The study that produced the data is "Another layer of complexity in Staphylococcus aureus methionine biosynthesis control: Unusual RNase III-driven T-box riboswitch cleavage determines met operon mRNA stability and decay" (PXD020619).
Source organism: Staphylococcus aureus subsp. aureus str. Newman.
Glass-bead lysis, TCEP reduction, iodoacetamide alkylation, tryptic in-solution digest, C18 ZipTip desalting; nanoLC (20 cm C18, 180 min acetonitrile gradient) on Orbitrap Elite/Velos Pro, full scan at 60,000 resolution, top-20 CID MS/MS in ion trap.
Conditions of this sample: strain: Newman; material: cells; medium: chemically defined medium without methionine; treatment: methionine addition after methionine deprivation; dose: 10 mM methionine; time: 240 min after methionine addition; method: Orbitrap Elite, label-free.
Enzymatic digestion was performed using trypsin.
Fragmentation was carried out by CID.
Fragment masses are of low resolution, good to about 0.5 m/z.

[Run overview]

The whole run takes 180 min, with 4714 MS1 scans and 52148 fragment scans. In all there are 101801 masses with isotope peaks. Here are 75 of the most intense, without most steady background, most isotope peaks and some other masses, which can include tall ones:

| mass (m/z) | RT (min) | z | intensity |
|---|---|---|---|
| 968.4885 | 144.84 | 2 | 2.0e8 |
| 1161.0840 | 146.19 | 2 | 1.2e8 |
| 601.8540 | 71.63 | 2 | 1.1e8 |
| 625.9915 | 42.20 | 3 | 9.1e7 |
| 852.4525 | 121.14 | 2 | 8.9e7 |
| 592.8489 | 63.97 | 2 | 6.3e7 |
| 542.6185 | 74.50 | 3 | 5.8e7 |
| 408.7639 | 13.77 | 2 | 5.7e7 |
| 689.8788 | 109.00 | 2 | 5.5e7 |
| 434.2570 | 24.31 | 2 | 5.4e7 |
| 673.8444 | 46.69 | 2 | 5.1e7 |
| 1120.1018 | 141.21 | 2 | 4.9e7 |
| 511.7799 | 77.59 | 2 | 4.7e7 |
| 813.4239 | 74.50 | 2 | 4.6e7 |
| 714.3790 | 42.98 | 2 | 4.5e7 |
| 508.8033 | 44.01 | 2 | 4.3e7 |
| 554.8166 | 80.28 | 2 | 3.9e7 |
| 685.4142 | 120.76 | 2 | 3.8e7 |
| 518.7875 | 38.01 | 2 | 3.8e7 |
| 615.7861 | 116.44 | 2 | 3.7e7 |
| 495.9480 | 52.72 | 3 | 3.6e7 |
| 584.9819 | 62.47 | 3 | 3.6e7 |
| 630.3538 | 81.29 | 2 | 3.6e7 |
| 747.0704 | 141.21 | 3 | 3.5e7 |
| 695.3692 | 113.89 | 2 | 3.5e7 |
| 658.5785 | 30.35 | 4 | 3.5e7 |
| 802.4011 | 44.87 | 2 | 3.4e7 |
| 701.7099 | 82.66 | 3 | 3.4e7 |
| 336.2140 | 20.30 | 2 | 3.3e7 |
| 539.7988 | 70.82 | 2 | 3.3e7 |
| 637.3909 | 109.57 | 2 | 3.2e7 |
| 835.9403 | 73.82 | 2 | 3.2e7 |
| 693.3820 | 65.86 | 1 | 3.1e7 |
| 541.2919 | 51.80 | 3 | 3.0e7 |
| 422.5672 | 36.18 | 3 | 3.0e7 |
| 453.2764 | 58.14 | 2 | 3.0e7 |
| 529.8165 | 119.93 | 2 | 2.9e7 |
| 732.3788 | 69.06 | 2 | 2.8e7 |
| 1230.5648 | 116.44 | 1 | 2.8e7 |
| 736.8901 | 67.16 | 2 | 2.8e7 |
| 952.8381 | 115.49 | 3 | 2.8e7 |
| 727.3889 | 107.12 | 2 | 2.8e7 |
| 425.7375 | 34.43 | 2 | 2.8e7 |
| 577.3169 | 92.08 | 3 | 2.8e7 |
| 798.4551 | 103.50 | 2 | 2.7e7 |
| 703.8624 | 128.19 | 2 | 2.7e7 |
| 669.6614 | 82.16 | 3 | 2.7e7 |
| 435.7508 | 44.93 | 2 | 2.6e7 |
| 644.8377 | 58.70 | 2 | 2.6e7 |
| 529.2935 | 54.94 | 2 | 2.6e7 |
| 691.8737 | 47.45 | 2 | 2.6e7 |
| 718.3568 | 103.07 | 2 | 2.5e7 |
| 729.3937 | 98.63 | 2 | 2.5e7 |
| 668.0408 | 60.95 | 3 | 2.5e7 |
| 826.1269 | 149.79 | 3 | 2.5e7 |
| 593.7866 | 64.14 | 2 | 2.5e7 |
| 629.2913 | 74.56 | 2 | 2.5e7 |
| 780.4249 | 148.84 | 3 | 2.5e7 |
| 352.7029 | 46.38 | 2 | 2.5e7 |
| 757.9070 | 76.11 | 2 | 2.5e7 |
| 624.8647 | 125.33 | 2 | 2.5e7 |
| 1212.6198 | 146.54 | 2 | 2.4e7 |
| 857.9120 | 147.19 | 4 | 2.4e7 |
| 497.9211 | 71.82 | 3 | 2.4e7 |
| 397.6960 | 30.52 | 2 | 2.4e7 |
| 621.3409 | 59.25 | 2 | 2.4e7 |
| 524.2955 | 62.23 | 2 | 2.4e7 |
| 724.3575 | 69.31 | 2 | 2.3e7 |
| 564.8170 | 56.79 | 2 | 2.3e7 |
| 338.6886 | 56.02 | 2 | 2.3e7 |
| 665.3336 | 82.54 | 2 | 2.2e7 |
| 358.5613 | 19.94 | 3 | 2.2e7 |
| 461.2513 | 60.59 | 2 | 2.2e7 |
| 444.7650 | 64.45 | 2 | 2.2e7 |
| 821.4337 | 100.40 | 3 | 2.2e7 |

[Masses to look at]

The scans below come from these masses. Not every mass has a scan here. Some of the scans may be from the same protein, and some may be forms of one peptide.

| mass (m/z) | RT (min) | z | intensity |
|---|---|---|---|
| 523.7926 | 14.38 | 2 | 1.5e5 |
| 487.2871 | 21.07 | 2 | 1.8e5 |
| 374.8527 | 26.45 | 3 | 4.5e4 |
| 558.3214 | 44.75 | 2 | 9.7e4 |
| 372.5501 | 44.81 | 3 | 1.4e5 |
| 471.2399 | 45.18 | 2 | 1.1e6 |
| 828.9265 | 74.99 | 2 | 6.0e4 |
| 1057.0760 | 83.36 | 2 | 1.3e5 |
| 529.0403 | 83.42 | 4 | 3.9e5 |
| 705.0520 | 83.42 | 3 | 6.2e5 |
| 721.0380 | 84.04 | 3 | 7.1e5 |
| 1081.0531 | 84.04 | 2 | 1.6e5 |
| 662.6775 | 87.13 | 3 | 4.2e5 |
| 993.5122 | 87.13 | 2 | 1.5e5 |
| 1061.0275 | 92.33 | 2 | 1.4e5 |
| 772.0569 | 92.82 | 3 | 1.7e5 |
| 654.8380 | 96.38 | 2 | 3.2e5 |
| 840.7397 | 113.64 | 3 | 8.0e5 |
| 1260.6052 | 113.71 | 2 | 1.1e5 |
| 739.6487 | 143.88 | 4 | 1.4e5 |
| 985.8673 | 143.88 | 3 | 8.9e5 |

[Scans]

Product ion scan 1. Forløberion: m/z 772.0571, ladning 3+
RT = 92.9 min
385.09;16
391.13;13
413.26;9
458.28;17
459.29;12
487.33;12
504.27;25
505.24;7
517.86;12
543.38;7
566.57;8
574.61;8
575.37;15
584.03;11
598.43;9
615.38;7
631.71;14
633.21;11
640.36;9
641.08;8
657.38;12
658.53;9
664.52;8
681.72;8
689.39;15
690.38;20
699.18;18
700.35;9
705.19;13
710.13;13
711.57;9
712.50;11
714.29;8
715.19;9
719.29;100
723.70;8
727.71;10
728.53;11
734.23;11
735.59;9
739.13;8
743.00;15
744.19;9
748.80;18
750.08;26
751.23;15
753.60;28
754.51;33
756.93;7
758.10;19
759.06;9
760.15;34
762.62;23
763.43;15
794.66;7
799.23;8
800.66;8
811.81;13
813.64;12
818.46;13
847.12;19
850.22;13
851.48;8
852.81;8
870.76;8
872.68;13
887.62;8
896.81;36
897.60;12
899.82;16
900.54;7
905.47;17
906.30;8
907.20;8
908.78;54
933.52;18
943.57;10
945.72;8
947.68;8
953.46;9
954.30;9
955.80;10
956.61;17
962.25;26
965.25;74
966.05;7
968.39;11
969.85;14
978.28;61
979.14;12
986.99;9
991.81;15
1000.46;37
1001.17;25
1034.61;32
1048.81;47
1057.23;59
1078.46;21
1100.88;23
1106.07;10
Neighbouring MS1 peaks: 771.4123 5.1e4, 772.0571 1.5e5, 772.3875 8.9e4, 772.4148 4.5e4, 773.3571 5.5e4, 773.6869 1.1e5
Peak annotations: {"y17++": 965.25, "y19++": 1057.23, "y16++": 908.78, "y18++": 1000.46, "y9": 1034.61, "b18++": 962.25, "y4": 504.27, "y20++": 1100.88, "y12++": 690.38, "b14++": 748.80, "y8": 933.52, "b17++": 905.47, "y6": 689.39, "y5": 575.37, "y7": 818.46, "y3": 391.13, "b11++": 584.03, "y15++": 851.48, "y10++": 574.61, "y4 13C": 505.24, "y14++": 794.66}
Interpretation: LSLALNNAHMTLTDENAITDR as its M+1 isotope, probability 98%
From: DNA repair protein RecN (recN, A0A0H3KCW4)

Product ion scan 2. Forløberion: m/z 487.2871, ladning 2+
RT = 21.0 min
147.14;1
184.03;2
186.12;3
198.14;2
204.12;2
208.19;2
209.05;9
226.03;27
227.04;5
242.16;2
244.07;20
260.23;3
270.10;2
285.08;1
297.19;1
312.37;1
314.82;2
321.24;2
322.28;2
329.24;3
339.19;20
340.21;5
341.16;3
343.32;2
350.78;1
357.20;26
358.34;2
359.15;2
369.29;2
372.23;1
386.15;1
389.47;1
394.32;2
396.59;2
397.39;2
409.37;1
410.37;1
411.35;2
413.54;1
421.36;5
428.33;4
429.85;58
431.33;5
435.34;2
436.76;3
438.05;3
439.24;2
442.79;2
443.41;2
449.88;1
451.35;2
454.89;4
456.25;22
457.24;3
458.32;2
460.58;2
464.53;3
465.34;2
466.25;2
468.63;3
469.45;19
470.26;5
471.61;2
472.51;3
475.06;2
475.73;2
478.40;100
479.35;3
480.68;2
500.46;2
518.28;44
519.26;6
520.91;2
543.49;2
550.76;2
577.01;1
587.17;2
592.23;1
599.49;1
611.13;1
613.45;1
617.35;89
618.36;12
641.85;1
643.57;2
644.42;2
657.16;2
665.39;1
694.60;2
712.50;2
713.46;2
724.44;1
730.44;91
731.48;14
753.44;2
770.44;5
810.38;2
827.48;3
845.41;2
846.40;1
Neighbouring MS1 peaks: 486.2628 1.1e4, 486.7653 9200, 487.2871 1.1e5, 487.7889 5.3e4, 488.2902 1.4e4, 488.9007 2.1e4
Peak annotations: {"precursor-H2O++": 478.40, "y7": 730.44, "y6": 617.35, "y8++": 429.85, "y5": 518.28, "b2-H2O": 226.03, "b3": 357.20, "b4": 456.25, "b3-H2O": 339.19, "b2": 244.07, "y7 13C": 731.48, "y6 13C": 618.36, "y5 13C": 519.26, "y4": 431.33, "b7": 770.44, "b4 13C": 457.24, "a3": 329.24, "b8": 827.48, "y2-H2O": 186.12, "y2": 204.12, "y7-H2O": 712.50, "b3 13C": 358.34}
Interpretation: DKLVSNIGK, probability 99%
From: Uncharacterized protein (NWMN_1657, A0A0H3K925)

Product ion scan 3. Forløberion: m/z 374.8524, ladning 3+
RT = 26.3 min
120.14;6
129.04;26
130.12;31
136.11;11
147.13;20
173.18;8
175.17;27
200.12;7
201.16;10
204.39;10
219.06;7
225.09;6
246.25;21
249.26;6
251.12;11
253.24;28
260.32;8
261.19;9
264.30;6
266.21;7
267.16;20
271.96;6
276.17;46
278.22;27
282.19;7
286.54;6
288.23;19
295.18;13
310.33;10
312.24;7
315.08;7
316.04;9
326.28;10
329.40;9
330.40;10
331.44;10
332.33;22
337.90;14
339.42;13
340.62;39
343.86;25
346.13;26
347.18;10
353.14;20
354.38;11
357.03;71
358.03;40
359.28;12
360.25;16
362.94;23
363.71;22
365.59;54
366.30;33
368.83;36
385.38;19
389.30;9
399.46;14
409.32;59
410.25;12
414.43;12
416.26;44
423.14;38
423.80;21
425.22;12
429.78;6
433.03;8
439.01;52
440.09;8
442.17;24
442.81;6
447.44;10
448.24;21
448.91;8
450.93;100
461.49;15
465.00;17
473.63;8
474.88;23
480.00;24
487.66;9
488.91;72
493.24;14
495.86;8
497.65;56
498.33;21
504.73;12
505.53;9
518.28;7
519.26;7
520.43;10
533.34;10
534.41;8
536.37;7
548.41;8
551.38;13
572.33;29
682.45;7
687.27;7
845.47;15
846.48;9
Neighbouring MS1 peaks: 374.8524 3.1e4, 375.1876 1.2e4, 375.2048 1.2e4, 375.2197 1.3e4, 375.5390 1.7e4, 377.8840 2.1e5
Peak annotations: {"b8++": 488.91, "y3": 409.32, "b5++": 276.17, "b7++": 423.14, "precursor-H2O+++": 368.83, "y4": 572.33, "y2": 278.22, "y1": 147.13, "b7": 845.47, "y8++": 493.24, "b5": 551.38, "y3 13C": 410.25, "immonium Y": 136.11, "b7 13C": 846.48, "b2": 266.21, "y5": 687.27, "b2-NH3": 249.26}
Interpretation: HKLGDYMMK, probability 99%
From: GTPase Era (era, A6QHB0)

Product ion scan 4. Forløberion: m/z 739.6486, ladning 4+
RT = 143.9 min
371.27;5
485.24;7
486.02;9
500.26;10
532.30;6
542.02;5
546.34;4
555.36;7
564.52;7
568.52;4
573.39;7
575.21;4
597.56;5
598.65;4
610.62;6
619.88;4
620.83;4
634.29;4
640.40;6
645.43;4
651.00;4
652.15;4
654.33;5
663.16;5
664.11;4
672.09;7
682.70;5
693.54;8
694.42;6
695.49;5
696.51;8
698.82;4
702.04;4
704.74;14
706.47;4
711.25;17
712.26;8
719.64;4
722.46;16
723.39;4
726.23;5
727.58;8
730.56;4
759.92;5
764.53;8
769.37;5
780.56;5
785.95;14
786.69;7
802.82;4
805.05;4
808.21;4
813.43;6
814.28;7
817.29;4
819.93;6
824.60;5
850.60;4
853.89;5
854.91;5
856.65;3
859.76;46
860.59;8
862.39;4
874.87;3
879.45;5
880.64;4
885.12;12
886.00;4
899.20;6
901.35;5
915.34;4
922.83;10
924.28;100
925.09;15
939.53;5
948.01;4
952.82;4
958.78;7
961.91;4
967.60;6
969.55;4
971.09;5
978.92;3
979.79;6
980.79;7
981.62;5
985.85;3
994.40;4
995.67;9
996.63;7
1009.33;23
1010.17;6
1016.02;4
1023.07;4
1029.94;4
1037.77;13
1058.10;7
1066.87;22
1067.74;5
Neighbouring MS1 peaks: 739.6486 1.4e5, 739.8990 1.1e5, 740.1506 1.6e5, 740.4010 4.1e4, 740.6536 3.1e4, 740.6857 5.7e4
Peak annotations: {"y16++": 924.28, "y15++": 859.76, "y18++": 1009.33, "y19++": 1066.87, "b6": 711.25, "y14++": 785.95, "b18++": 1037.77, "b4": 500.26, "y4": 486.02, "b12++": 693.54, "y13-H2O++": 727.58, "b6 13C": 712.26, "b3": 371.27, "y9": 969.55}
Interpretation: KLEEPNIDGIEFVEFLISPNKGEPLK, probability 99%
From: DNA repair protein RecN (recN, A0A0H3KCW4)

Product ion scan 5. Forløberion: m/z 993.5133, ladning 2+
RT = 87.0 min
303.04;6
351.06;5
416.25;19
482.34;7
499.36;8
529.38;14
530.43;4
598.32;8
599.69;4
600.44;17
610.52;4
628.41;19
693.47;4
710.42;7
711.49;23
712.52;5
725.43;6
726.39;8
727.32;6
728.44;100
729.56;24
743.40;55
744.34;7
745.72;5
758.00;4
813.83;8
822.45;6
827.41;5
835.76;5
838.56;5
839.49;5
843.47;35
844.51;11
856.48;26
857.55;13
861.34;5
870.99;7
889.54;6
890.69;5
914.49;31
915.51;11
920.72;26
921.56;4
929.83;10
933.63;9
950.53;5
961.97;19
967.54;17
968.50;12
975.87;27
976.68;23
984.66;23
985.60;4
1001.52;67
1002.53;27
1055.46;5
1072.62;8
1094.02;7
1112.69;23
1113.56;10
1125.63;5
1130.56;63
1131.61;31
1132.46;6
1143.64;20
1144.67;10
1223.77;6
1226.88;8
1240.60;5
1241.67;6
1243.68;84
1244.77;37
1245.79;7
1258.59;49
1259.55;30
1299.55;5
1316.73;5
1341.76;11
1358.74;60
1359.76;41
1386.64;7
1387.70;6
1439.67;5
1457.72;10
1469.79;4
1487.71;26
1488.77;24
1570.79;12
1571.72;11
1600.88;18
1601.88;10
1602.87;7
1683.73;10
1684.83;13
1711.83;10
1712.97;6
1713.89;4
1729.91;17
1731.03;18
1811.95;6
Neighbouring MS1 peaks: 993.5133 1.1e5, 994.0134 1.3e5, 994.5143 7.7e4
Peak annotations: {"y6": 728.44, "y11": 1243.68, "y9": 1001.52, "y10": 1130.56, "y12": 1358.74, "b6": 743.40, "b11": 1258.59, "y12 13C": 1359.76, "y11 13C": 1244.77, "y7": 843.47, "y10 13C": 1131.61, "y8": 914.49, "b11 13C": 1259.55, "y9 13C": 1002.53, "y13": 1487.71, "b7": 856.48, "y13 13C": 1488.77, "y6 13C": 729.56, "precursor-H2O++": 984.66, "y6-NH3": 711.49, "b10": 1143.64, "y3": 416.25, "b5": 628.41, "y15 13C": 1731.03, "y14": 1600.88, "y15": 1729.91, "y5": 600.44, "b8-H2O": 967.54, "y4": 529.38, "b7 13C": 857.55, "b15 13C": 1684.83, "b14": 1570.79, "b14 13C": 1571.72, "y12-NH3": 1341.76, "y8 13C": 915.51, "y7 13C": 844.51, "b10 13C": 1144.67, "b15": 1683.73, "b13": 1457.72, "y14 13C": 1601.88, "y15-H2O": 1711.83, "b6-NH3": 726.39, "b4": 499.36, "b9": 1072.62, "b12": 1386.64, "y6-H2O": 710.42, "b4-NH3": 482.34, "b16": 1811.95, "b6-H2O": 725.43, "b12 13C": 1387.70, "y15-H2O 13C": 1712.97, "y2": 303.04, "b11-NH3": 1241.67, "y6-NH3 13C": 712.52, "b10-H2O": 1125.63, "b11-H2O": 1240.60, "b7-H2O": 838.56, "b9-NH3": 1055.46, "b13-H2O": 1439.67, "y13-H2O": 1469.79, "y4 13C": 530.43}
Interpretation: KQELEDLESADQALLQR, probability 99%
From: DNA repair protein RecN (recN, A0A0H3KCW4)

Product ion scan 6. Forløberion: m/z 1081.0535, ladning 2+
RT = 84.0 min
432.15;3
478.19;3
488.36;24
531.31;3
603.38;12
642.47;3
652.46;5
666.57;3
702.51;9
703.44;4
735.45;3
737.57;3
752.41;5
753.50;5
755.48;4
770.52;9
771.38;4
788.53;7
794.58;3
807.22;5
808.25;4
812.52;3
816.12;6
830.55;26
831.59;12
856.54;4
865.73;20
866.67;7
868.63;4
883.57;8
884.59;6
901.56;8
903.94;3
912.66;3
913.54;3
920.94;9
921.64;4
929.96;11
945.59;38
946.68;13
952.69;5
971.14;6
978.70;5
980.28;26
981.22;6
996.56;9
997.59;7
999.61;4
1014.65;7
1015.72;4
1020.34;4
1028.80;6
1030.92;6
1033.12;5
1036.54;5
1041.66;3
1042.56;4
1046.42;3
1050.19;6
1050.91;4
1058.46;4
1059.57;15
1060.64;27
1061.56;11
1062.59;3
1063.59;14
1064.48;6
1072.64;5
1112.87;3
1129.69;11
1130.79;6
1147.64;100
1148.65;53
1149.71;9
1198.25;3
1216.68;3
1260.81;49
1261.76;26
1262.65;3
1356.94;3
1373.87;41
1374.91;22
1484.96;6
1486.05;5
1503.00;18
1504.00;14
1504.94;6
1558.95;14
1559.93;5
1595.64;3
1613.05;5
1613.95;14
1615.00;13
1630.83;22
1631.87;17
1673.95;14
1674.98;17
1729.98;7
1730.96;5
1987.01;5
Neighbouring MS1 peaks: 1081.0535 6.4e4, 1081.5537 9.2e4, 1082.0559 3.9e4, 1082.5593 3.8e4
Peak annotations: {"y10": 1147.64, "y10 13C": 1148.65, "y11": 1260.81, "y12": 1373.87, "y8": 945.59, "y9": 1060.64, "y7": 830.55, "y17++": 980.28, "y11 13C": 1261.76, "y4": 488.36, "y14": 1630.83, "y12 13C": 1374.91, "y15++": 865.73, "y13": 1503.00, "b15 13C": 1674.98, "y14 13C": 1631.87, "y14-NH3": 1613.95, "y13 13C": 1504.00, "b14": 1558.95, "b15": 1673.95, "y8 13C": 946.68, "y14-NH3 13C": 1615.00, "y5": 603.38, "y7 13C": 831.59, "y9 13C": 1061.56, "y10-H2O": 1129.69, "y16++": 929.96, "b9-H2O": 996.56, "y6": 702.51, "b7-H2O": 770.52, "b8-H2O": 883.57, "b8": 901.56, "b9": 1014.65, "b7": 788.53, "y15": 1729.98, "y10-H2O 13C": 1130.79, "y14++": 816.12, "b14 13C": 1559.93, "y15 13C": 1730.96, "b18": 1987.01, "b9 13C": 1015.72, "y6 13C": 703.44, "y9-H2O": 1042.56, "b11": 1216.68, "b5": 531.31, "b6-NH3": 642.47, "y7-H2O": 812.52}
Interpretation: TTTQVQELISDDKVDEIAR, probability 99%
From: DNA repair protein RecN (recN, A0A0H3KCW4)

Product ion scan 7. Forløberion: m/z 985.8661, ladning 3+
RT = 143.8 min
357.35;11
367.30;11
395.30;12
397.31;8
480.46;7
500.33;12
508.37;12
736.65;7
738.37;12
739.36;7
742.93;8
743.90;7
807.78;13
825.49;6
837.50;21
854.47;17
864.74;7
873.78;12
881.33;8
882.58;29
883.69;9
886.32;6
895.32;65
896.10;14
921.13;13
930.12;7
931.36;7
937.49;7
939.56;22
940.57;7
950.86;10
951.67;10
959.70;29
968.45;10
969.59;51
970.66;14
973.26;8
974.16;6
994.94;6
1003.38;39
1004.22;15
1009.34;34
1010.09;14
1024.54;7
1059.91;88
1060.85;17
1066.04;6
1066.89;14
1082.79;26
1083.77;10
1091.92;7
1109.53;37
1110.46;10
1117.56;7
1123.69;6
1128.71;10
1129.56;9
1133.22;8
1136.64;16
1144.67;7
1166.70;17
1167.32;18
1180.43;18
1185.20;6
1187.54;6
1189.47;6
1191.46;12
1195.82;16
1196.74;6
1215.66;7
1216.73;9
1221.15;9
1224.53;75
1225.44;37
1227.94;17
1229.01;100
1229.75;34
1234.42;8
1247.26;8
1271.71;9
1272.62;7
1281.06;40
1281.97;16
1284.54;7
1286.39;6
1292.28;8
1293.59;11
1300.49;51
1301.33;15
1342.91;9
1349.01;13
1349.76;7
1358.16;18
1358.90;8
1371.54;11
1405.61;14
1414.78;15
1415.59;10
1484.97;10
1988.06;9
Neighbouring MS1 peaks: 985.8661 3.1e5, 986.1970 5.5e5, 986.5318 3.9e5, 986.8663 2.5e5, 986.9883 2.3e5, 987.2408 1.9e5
The same neutral mass as scan 4, in a different charge state and at about the same time. The peaks in common include scan 4's b4, y9, y18++ and y19++.
Peak annotations: {"y22++": 1229.01, "b23++": 1300.49, "y9": 969.59, "b10": 1109.53, "y18++": 1009.34, "y8": 882.58, "y10": 1082.79, "b8": 939.56, "y21++": 1180.43, "y24++": 1358.16, "y11": 1195.82, "b25++ or y25-H2O++": 1405.61, "y19++": 1066.89, "y9 13C": 970.66, "b14++": 807.78, "b24++ or y24-H2O++": 1349.01, "b4": 500.33, "y23++": 1293.59, "y3": 357.35, "b10 13C": 1110.46, "b13": 1484.97, "y10 13C": 1083.77, "y12": 1342.91, "y8 13C": 883.69, "b13++": 742.93, "y13++": 736.65, "b8 13C": 940.57, "y11 13C": 1196.74}
Interpretation: KLEEPNIDGIEFVEFLISPNKGEPLK, probability 99%
From: DNA repair protein RecN (recN, A0A0H3KCW4)

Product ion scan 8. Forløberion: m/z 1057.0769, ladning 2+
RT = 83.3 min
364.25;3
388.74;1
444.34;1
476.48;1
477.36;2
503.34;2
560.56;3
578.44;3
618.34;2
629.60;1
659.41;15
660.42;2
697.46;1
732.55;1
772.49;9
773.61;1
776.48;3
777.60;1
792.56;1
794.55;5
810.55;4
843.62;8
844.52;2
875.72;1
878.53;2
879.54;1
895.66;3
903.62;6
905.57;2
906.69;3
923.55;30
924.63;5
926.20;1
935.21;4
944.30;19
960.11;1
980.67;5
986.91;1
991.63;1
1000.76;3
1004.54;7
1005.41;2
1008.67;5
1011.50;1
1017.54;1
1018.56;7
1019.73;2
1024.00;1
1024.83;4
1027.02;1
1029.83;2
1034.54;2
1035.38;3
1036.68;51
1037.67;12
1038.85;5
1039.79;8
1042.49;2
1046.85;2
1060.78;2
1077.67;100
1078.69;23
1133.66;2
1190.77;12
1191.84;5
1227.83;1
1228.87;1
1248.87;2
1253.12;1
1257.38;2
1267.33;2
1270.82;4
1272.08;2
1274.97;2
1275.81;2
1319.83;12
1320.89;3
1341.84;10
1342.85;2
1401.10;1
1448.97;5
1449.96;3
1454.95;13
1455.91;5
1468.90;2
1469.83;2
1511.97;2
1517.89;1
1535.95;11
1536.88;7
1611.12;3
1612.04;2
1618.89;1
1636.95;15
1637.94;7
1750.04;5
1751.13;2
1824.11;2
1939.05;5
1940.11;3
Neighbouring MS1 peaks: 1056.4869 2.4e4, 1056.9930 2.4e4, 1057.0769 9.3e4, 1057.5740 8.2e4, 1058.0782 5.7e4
Peak annotations: {"y10": 1077.67, "b9": 1036.68, "b8": 923.55, "y10 13C": 1078.69, "y17++": 944.30, "y6": 659.41, "y15": 1636.95, "b13": 1454.95, "b9 13C": 1037.67, "y11": 1190.77, "y12": 1319.83, "y14": 1535.95, "b12": 1341.84, "y7": 772.49, "y8": 843.62, "y14 13C": 1536.88, "y15 13C": 1637.94, "b9-H2O": 1018.56, "b13 13C": 1455.91, "y13": 1448.97, "b7": 794.55, "y16": 1750.04, "b8 13C": 924.63, "a9": 1008.67, "y9": 980.67, "y11 13C": 1191.84, "b18": 1939.05, "b11": 1270.82, "y17-H2O++": 935.21, "b18 13C": 1940.11, "y18++": 1000.76, "b3": 364.25, "y12 13C": 1320.89, "b15": 1611.12, "b7-H2O": 776.48, "b5-H2O": 560.56, "a8": 895.66, "y13 13C": 1449.96, "b5": 578.44, "b12 13C": 1342.85, "y16 13C": 1751.13, "b14": 1511.97, "y4": 503.34, "b15 13C": 1612.04, "b17": 1824.11, "b9-H2O 13C": 1019.73, "y8 13C": 844.52, "y6 13C": 660.42, "y7 13C": 773.61, "b7-H2O 13C": 777.60}
Interpretation: ILHLTSEEIPHAIGVNVDR, probability 99%
From: GTPase Era (era, A6QHB0)

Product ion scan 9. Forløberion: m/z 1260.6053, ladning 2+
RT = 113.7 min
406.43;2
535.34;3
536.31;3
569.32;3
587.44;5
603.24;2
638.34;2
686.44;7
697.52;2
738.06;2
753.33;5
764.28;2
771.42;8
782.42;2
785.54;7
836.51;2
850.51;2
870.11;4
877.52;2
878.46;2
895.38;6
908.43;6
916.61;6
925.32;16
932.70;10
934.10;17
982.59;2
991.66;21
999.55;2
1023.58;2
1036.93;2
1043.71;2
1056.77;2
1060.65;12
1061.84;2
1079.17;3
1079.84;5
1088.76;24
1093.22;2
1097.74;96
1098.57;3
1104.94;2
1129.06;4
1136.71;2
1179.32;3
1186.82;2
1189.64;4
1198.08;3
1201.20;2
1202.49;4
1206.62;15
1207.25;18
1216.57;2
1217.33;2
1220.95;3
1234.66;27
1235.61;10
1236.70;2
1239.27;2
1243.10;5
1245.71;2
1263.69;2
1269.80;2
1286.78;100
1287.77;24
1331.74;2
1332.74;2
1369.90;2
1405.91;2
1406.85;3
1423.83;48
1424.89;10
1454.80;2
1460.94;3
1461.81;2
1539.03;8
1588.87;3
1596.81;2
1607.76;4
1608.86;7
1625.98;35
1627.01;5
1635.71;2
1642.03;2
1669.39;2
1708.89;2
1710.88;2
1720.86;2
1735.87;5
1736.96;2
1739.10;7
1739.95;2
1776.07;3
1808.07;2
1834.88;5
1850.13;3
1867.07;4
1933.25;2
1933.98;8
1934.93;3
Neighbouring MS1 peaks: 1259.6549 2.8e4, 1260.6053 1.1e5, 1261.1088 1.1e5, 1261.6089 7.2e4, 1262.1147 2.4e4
Peak annotations: {"y11": 1286.78, "b9 or y19++": 1097.74, "y12": 1423.83, "y14": 1625.98, "b10": 1234.66, "y11 13C": 1287.77, "y19-H2O++": 1088.76, "y17++": 991.66, "y16++": 934.10, "y16-H2O++": 925.32, "a10": 1206.62, "y9": 1060.65, "y8": 932.70, "y12 13C": 1424.89, "b10 13C": 1235.61, "y13": 1539.03, "b16": 1933.98, "y14-NH3": 1608.86, "y15": 1739.10, "y7": 785.54, "y6": 686.44, "b7": 895.38, "b14": 1735.87, "y14 13C": 1627.01, "b15": 1834.88, "y5": 587.44, "y10": 1189.64, "y16": 1867.07, "y15++": 870.11, "y20++": 1179.32, "y12-NH3": 1406.85, "b16 13C": 1934.93, "b13": 1588.87, "y16-NH3": 1850.13, "y12-H2O": 1405.91, "b10-H2O": 1216.57, "b7-NH3": 878.46, "y11-NH3": 1269.80, "b7-H2O": 877.52, "b6-H2O": 764.28, "y9-NH3": 1043.71, "b11": 1331.74, "b11 13C": 1332.74, "b6": 782.42, "b14 13C": 1736.96, "y9 13C": 1061.84, "b8": 982.59, "y15 13C": 1739.95}
Interpretation: YYPDDQISDHPEQFVVGEIIR, probability 99%
From: GTPase Era (era, A6QHB0)

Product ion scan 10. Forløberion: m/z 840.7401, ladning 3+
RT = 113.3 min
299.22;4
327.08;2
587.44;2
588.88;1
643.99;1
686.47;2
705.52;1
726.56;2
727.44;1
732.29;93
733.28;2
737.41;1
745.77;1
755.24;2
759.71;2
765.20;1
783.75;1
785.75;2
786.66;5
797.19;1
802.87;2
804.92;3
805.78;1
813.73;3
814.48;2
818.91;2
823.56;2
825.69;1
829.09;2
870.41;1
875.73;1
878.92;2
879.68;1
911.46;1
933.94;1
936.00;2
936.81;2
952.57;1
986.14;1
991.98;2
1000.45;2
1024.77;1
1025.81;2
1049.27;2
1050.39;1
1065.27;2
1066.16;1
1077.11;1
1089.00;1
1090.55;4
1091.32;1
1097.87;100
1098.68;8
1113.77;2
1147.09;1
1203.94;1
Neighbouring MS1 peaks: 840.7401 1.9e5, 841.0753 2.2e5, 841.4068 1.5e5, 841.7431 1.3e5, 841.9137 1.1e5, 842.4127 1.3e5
Same neutral mass as scan 9, at another charge and at about the same time. Shared peaks include that scan's y5, y6 and y17++.
Peak annotations: {"y19++": 1097.87, "y19+++": 732.29, "a2": 299.22, "y14++": 813.73, "y5": 587.44, "y18++": 1049.27, "y17++": 991.98, "y6": 686.47}
Interpretation: YYPDDQISDHPEQFVVGEIIR, probability 99%
From: GTPase Era (era, A6QHB0)

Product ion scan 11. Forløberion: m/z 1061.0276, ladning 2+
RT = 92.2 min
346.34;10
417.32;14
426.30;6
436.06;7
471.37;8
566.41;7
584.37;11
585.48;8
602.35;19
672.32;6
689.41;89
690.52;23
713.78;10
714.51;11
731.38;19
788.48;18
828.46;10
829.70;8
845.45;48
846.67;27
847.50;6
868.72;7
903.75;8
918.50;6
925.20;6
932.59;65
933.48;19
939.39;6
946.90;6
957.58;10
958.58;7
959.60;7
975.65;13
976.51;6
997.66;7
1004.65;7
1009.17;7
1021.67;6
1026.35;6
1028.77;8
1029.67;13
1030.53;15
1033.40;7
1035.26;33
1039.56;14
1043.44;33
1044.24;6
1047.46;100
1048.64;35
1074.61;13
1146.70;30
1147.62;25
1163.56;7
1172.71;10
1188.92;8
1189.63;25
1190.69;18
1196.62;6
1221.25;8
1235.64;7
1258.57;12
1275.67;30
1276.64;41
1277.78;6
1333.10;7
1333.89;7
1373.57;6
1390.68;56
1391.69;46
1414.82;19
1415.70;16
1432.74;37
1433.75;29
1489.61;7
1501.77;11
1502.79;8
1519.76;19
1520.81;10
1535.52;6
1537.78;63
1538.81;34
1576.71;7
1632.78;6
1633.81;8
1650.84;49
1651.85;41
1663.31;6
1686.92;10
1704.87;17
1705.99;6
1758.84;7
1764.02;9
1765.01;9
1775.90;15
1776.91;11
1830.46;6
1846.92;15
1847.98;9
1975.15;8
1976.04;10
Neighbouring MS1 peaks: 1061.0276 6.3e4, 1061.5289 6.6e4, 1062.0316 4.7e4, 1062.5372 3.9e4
Peak annotations: {"y11": 1047.46, "y7": 689.41, "y10": 932.59, "y15": 1537.78, "y14": 1390.68, "y16": 1650.84, "y9": 845.45, "y14 13C": 1391.69, "y16 13C": 1651.85, "b12": 1276.64, "b14": 1432.74, "y11 13C": 1048.64, "y15 13C": 1538.81, "y12": 1146.70, "y13": 1275.67, "b14 13C": 1433.75, "y12 13C": 1147.62, "b11": 1189.63, "y7 13C": 690.52, "b7": 731.38, "y6": 602.35, "b15": 1519.76, "b14-H2O": 1414.82, "y10 13C": 933.48, "y8": 788.48, "b11 13C": 1190.69, "b17": 1704.87, "y11-NH3": 1030.53, "b19": 1846.92, "b18": 1775.90, "y4": 417.32, "b9": 975.65, "b10": 1074.61, "b12-H2O or y13-NH3": 1258.57, "b6": 584.37, "b18 13C": 1776.91, "b15-H2O": 1501.77, "b7-NH3": 714.51, "b8-H2O or y9-NH3": 828.46, "b17-H2O": 1686.92, "b9-H2O": 957.58, "b15 13C": 1520.81, "y3": 346.34, "b19 13C": 1847.98, "y17": 1764.02, "y17 13C": 1765.01, "y16-NH3": 1633.81, "b5": 471.37, "b18-NH3": 1758.84, "b16": 1576.71, "y19-H2O++": 959.60, "b6-H2O": 566.41, "b17 13C": 1705.99, "b9 13C": 976.51, "y7-NH3": 672.32, "b12 13C": 1277.78, "y14-NH3": 1373.57, "y16-H2O": 1632.78}
Interpretation: GQTAILFDEVDSGVSGQAAQK, probability 99%
From: DNA repair protein RecN (recN, A0A0H3KCW4)

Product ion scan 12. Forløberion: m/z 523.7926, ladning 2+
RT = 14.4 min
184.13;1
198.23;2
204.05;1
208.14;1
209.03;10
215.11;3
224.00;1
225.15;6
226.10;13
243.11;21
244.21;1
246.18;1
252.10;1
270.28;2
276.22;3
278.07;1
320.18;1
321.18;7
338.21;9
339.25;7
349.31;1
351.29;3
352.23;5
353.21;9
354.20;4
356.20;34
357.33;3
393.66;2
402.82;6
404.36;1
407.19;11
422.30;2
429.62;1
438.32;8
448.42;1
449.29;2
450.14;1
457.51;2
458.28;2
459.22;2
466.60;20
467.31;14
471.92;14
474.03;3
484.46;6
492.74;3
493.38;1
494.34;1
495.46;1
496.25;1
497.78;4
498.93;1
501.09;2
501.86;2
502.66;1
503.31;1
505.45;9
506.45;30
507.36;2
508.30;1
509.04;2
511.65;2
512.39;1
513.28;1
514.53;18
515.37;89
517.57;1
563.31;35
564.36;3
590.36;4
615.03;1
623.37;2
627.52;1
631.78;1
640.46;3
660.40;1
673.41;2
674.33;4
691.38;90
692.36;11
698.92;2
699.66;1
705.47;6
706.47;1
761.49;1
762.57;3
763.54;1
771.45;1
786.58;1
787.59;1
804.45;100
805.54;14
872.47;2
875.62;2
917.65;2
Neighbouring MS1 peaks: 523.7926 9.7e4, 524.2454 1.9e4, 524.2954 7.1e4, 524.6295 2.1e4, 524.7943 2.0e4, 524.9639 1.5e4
Peak annotations: {"y7": 804.45, "y6": 691.38, "y5": 563.31, "b3": 356.20, "y4": 506.45, "b2": 243.11, "y7 13C": 805.54, "b4-NH3": 467.31, "b2-NH3": 226.10, "y3": 407.19, "y6 13C": 692.36, "b3-H2O": 338.21, "b2-H2O": 225.15, "y7++": 402.82, "y6-NH3": 674.33, "b6": 640.46, "y5 13C": 564.36, "a2": 215.11, "b3 13C": 357.33, "y2": 276.22, "b8": 872.47, "b6-NH3": 623.37, "y6-H2O": 673.41, "y4 13C": 507.36}
Interpretation: NKIQGVMTR, probability 99%
From: GTPase Era (era, A6QHB0)

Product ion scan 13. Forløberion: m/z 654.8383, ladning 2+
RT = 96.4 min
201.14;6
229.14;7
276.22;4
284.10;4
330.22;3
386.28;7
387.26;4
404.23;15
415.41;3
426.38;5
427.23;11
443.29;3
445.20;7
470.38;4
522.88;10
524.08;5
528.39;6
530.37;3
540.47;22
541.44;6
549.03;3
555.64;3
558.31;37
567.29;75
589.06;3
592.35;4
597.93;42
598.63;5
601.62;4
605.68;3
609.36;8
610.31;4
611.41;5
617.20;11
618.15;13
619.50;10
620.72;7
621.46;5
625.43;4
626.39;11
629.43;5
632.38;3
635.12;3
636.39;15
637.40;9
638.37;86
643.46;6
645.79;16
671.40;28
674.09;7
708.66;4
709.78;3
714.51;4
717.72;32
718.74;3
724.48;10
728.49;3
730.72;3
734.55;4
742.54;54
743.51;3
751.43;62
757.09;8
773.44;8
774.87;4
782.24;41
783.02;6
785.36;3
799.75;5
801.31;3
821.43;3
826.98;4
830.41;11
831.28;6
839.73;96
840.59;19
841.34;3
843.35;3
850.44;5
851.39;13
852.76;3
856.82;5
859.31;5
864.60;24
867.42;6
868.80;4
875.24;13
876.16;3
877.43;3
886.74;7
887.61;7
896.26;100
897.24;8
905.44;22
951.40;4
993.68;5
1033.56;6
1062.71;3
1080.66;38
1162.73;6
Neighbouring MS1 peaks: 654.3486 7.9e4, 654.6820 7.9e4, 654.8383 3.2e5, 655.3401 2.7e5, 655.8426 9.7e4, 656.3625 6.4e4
Peak annotations: {"y5": 638.37, "y4": 567.29, "y6": 751.43, "b7": 742.54, "y9": 1080.66, "b5": 558.31, "b6": 671.40, "y7": 864.60, "b8": 905.44, "precursor-H2O++": 645.79, "y3": 404.23, "b4-H2O": 427.23, "b7-H2O": 724.48, "y3-H2O": 386.28, "b4": 445.20, "b2": 229.14, "b9": 1033.56, "a2": 201.14, "b10": 1162.73, "y2": 276.22, "b7 13C": 743.51}
Interpretation: DISELIAYQEK, probability 99%
From: DNA repair protein RecN (recN, A0A0H3KCW4)

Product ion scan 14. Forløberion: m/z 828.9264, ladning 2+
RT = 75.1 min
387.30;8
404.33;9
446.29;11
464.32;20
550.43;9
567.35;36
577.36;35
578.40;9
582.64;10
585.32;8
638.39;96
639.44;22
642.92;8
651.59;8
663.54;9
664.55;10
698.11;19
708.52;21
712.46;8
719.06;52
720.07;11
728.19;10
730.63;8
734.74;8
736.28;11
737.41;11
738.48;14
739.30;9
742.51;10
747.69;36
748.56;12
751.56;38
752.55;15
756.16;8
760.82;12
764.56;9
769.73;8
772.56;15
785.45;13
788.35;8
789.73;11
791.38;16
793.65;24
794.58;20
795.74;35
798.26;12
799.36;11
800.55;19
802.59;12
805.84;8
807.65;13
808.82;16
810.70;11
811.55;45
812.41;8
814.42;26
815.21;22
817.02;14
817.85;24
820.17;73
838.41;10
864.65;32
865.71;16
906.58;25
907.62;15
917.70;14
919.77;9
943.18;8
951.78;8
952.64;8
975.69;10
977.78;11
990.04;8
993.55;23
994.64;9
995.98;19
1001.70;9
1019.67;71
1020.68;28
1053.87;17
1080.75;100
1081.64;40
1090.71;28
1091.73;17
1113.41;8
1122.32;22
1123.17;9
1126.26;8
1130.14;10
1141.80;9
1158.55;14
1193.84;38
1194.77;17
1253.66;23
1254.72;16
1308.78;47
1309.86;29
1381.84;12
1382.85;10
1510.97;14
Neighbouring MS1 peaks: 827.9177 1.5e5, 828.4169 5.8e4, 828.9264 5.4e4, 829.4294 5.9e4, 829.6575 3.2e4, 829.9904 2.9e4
Against scan 13, the neutral mass is about 348.18 Da heavier. Shared peaks include scan 13's y3, y4, y5, y6, y7 and y9. Moved by the same mass: that scan's b2 to 577.36 (b5 here), b5 to 906.58 (b8 here), b6 to 1019.67 (b9 here), b7 to 1090.71 (b10 here), b8 to 1253.66 (b11 here).
Peak annotations: {"y9": 1080.75, "y5": 638.39, "precursor-H2O++": 820.17, "b9": 1019.67, "y12++": 719.06, "y11": 1308.78, "y9 13C": 1081.64, "y10": 1193.84, "y6": 751.56, "y4": 567.35, "y13++": 747.69, "b5": 577.36, "y7": 864.65, "y11 13C": 1309.86, "b10": 1090.71, "b9 13C": 1020.68, "b8": 906.58, "y8": 993.55, "b11": 1253.66, "y5 13C": 639.44, "b4": 464.32, "b10 13C": 1091.73, "y10 13C": 1194.77, "b11 13C": 1254.72, "y7 13C": 865.71, "b8 13C": 907.62, "y6 13C": 752.55, "b13": 1510.97, "b12": 1381.84, "b4-H2O": 446.29, "b12 13C": 1382.85, "b6": 664.55, "b5 13C": 578.40, "b9-H2O": 1001.70, "y3": 404.33, "y8 13C": 994.64, "y3-NH3": 387.30, "b13++": 756.16}
Interpretation: YGKDISELIAYQEK, probability 99%
From: DNA repair protein RecN (recN, A0A0H3KCW4)

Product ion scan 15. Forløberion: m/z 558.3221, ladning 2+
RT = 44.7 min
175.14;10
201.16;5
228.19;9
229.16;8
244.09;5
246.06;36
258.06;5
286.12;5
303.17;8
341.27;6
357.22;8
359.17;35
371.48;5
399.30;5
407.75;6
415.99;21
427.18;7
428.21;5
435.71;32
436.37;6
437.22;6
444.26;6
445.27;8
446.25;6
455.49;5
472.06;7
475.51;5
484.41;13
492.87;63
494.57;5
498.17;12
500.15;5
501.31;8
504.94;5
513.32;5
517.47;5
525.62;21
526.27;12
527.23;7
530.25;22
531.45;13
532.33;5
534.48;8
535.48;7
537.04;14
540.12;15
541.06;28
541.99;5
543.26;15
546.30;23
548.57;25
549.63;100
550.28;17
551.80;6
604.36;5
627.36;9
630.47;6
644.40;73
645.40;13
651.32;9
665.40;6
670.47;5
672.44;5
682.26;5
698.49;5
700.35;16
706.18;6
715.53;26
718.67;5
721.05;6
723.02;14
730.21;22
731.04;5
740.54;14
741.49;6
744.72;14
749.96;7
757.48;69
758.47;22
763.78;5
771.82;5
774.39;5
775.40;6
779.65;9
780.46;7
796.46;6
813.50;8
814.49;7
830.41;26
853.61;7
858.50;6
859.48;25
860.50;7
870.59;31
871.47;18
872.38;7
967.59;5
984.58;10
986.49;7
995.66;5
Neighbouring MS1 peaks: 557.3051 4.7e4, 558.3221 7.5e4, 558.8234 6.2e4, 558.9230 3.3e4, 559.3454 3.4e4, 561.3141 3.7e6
Peak annotations: {"precursor-H2O++": 549.63, "y5": 644.40, "y6": 757.48, "y8++": 492.87, "b2": 246.06, "b3": 359.17, "y7++": 435.71, "y7": 870.59, "y4": 530.25, "y6 13C": 758.47, "y7 13C": 871.47, "b6": 700.35, "y5 13C": 645.40, "y8": 984.58, "y1": 175.14, "y5-NH3": 627.36, "b7": 813.50, "y2": 303.17, "b7-NH3": 796.46, "a4": 444.26, "b6-H2O": 682.26, "y3-NH3": 399.30, "y8-NH3": 967.59, "y4-NH3": 513.32}
Interpretation: MNLLNNLKR, probability 99%
From: DNA repair protein RecN (recN, A0A0H3KCW4)

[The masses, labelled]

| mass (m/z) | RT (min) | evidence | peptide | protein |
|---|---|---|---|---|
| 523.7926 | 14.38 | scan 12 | NKIQGVMTR | era |
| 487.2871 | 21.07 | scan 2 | DKLVSNIGK | Uncharacterized protein (A0A0H3K925) |
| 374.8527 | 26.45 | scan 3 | HKLGDYMMK | era |
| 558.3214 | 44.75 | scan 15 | MNLLNNLKR | recN |
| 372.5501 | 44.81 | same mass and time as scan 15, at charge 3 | MNLLNNLKR | recN |
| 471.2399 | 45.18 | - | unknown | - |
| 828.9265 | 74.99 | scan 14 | YGKDISELIAYQEK | recN |
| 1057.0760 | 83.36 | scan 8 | ILHLTSEEIPHAIGVNVDR | era |
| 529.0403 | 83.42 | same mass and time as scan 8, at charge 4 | ILHLTSEEIPHAIGVNVDR | era |
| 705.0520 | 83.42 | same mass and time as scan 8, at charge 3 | ILHLTSEEIPHAIGVNVDR | era |
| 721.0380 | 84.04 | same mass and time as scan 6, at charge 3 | TTTQVQELISDDKVDEIAR | recN |
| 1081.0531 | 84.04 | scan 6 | TTTQVQELISDDKVDEIAR | recN |
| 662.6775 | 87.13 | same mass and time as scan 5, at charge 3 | KQELEDLESADQALLQR | recN |
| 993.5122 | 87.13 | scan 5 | KQELEDLESADQALLQR | recN |
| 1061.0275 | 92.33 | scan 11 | GQTAILFDEVDSGVSGQAAQK | recN |
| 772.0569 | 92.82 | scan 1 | LSLALNNAHMTLTDENAITDR as its M+1 isotope | recN |
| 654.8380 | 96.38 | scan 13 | DISELIAYQEK | recN |
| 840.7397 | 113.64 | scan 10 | YYPDDQISDHPEQFVVGEIIR | era |
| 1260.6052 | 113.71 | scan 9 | YYPDDQISDHPEQFVVGEIIR | era |
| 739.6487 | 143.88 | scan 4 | KLEEPNIDGIEFVEFLISPNKGEPLK | recN |
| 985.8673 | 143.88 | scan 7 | KLEEPNIDGIEFVEFLISPNKGEPLK | recN |

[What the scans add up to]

- Scans 1, 4, 5, 6, 7, 11, 13, 14 and 15: 8 peptides of DNA repair protein RecN (recN, A0A0H3KCW4). These scans cover residues 173-189, 226-246, 307-315, 317-330, 401-426, 453-473 and 515-533 of its 559 residues.
- Scans 3, 8, 9, 10 and 12: 4 peptides of GTPase Era (era, A6QHB0). These scans cover residues 43-51, 69-77, 176-196 and 199-217 of its 299 residues.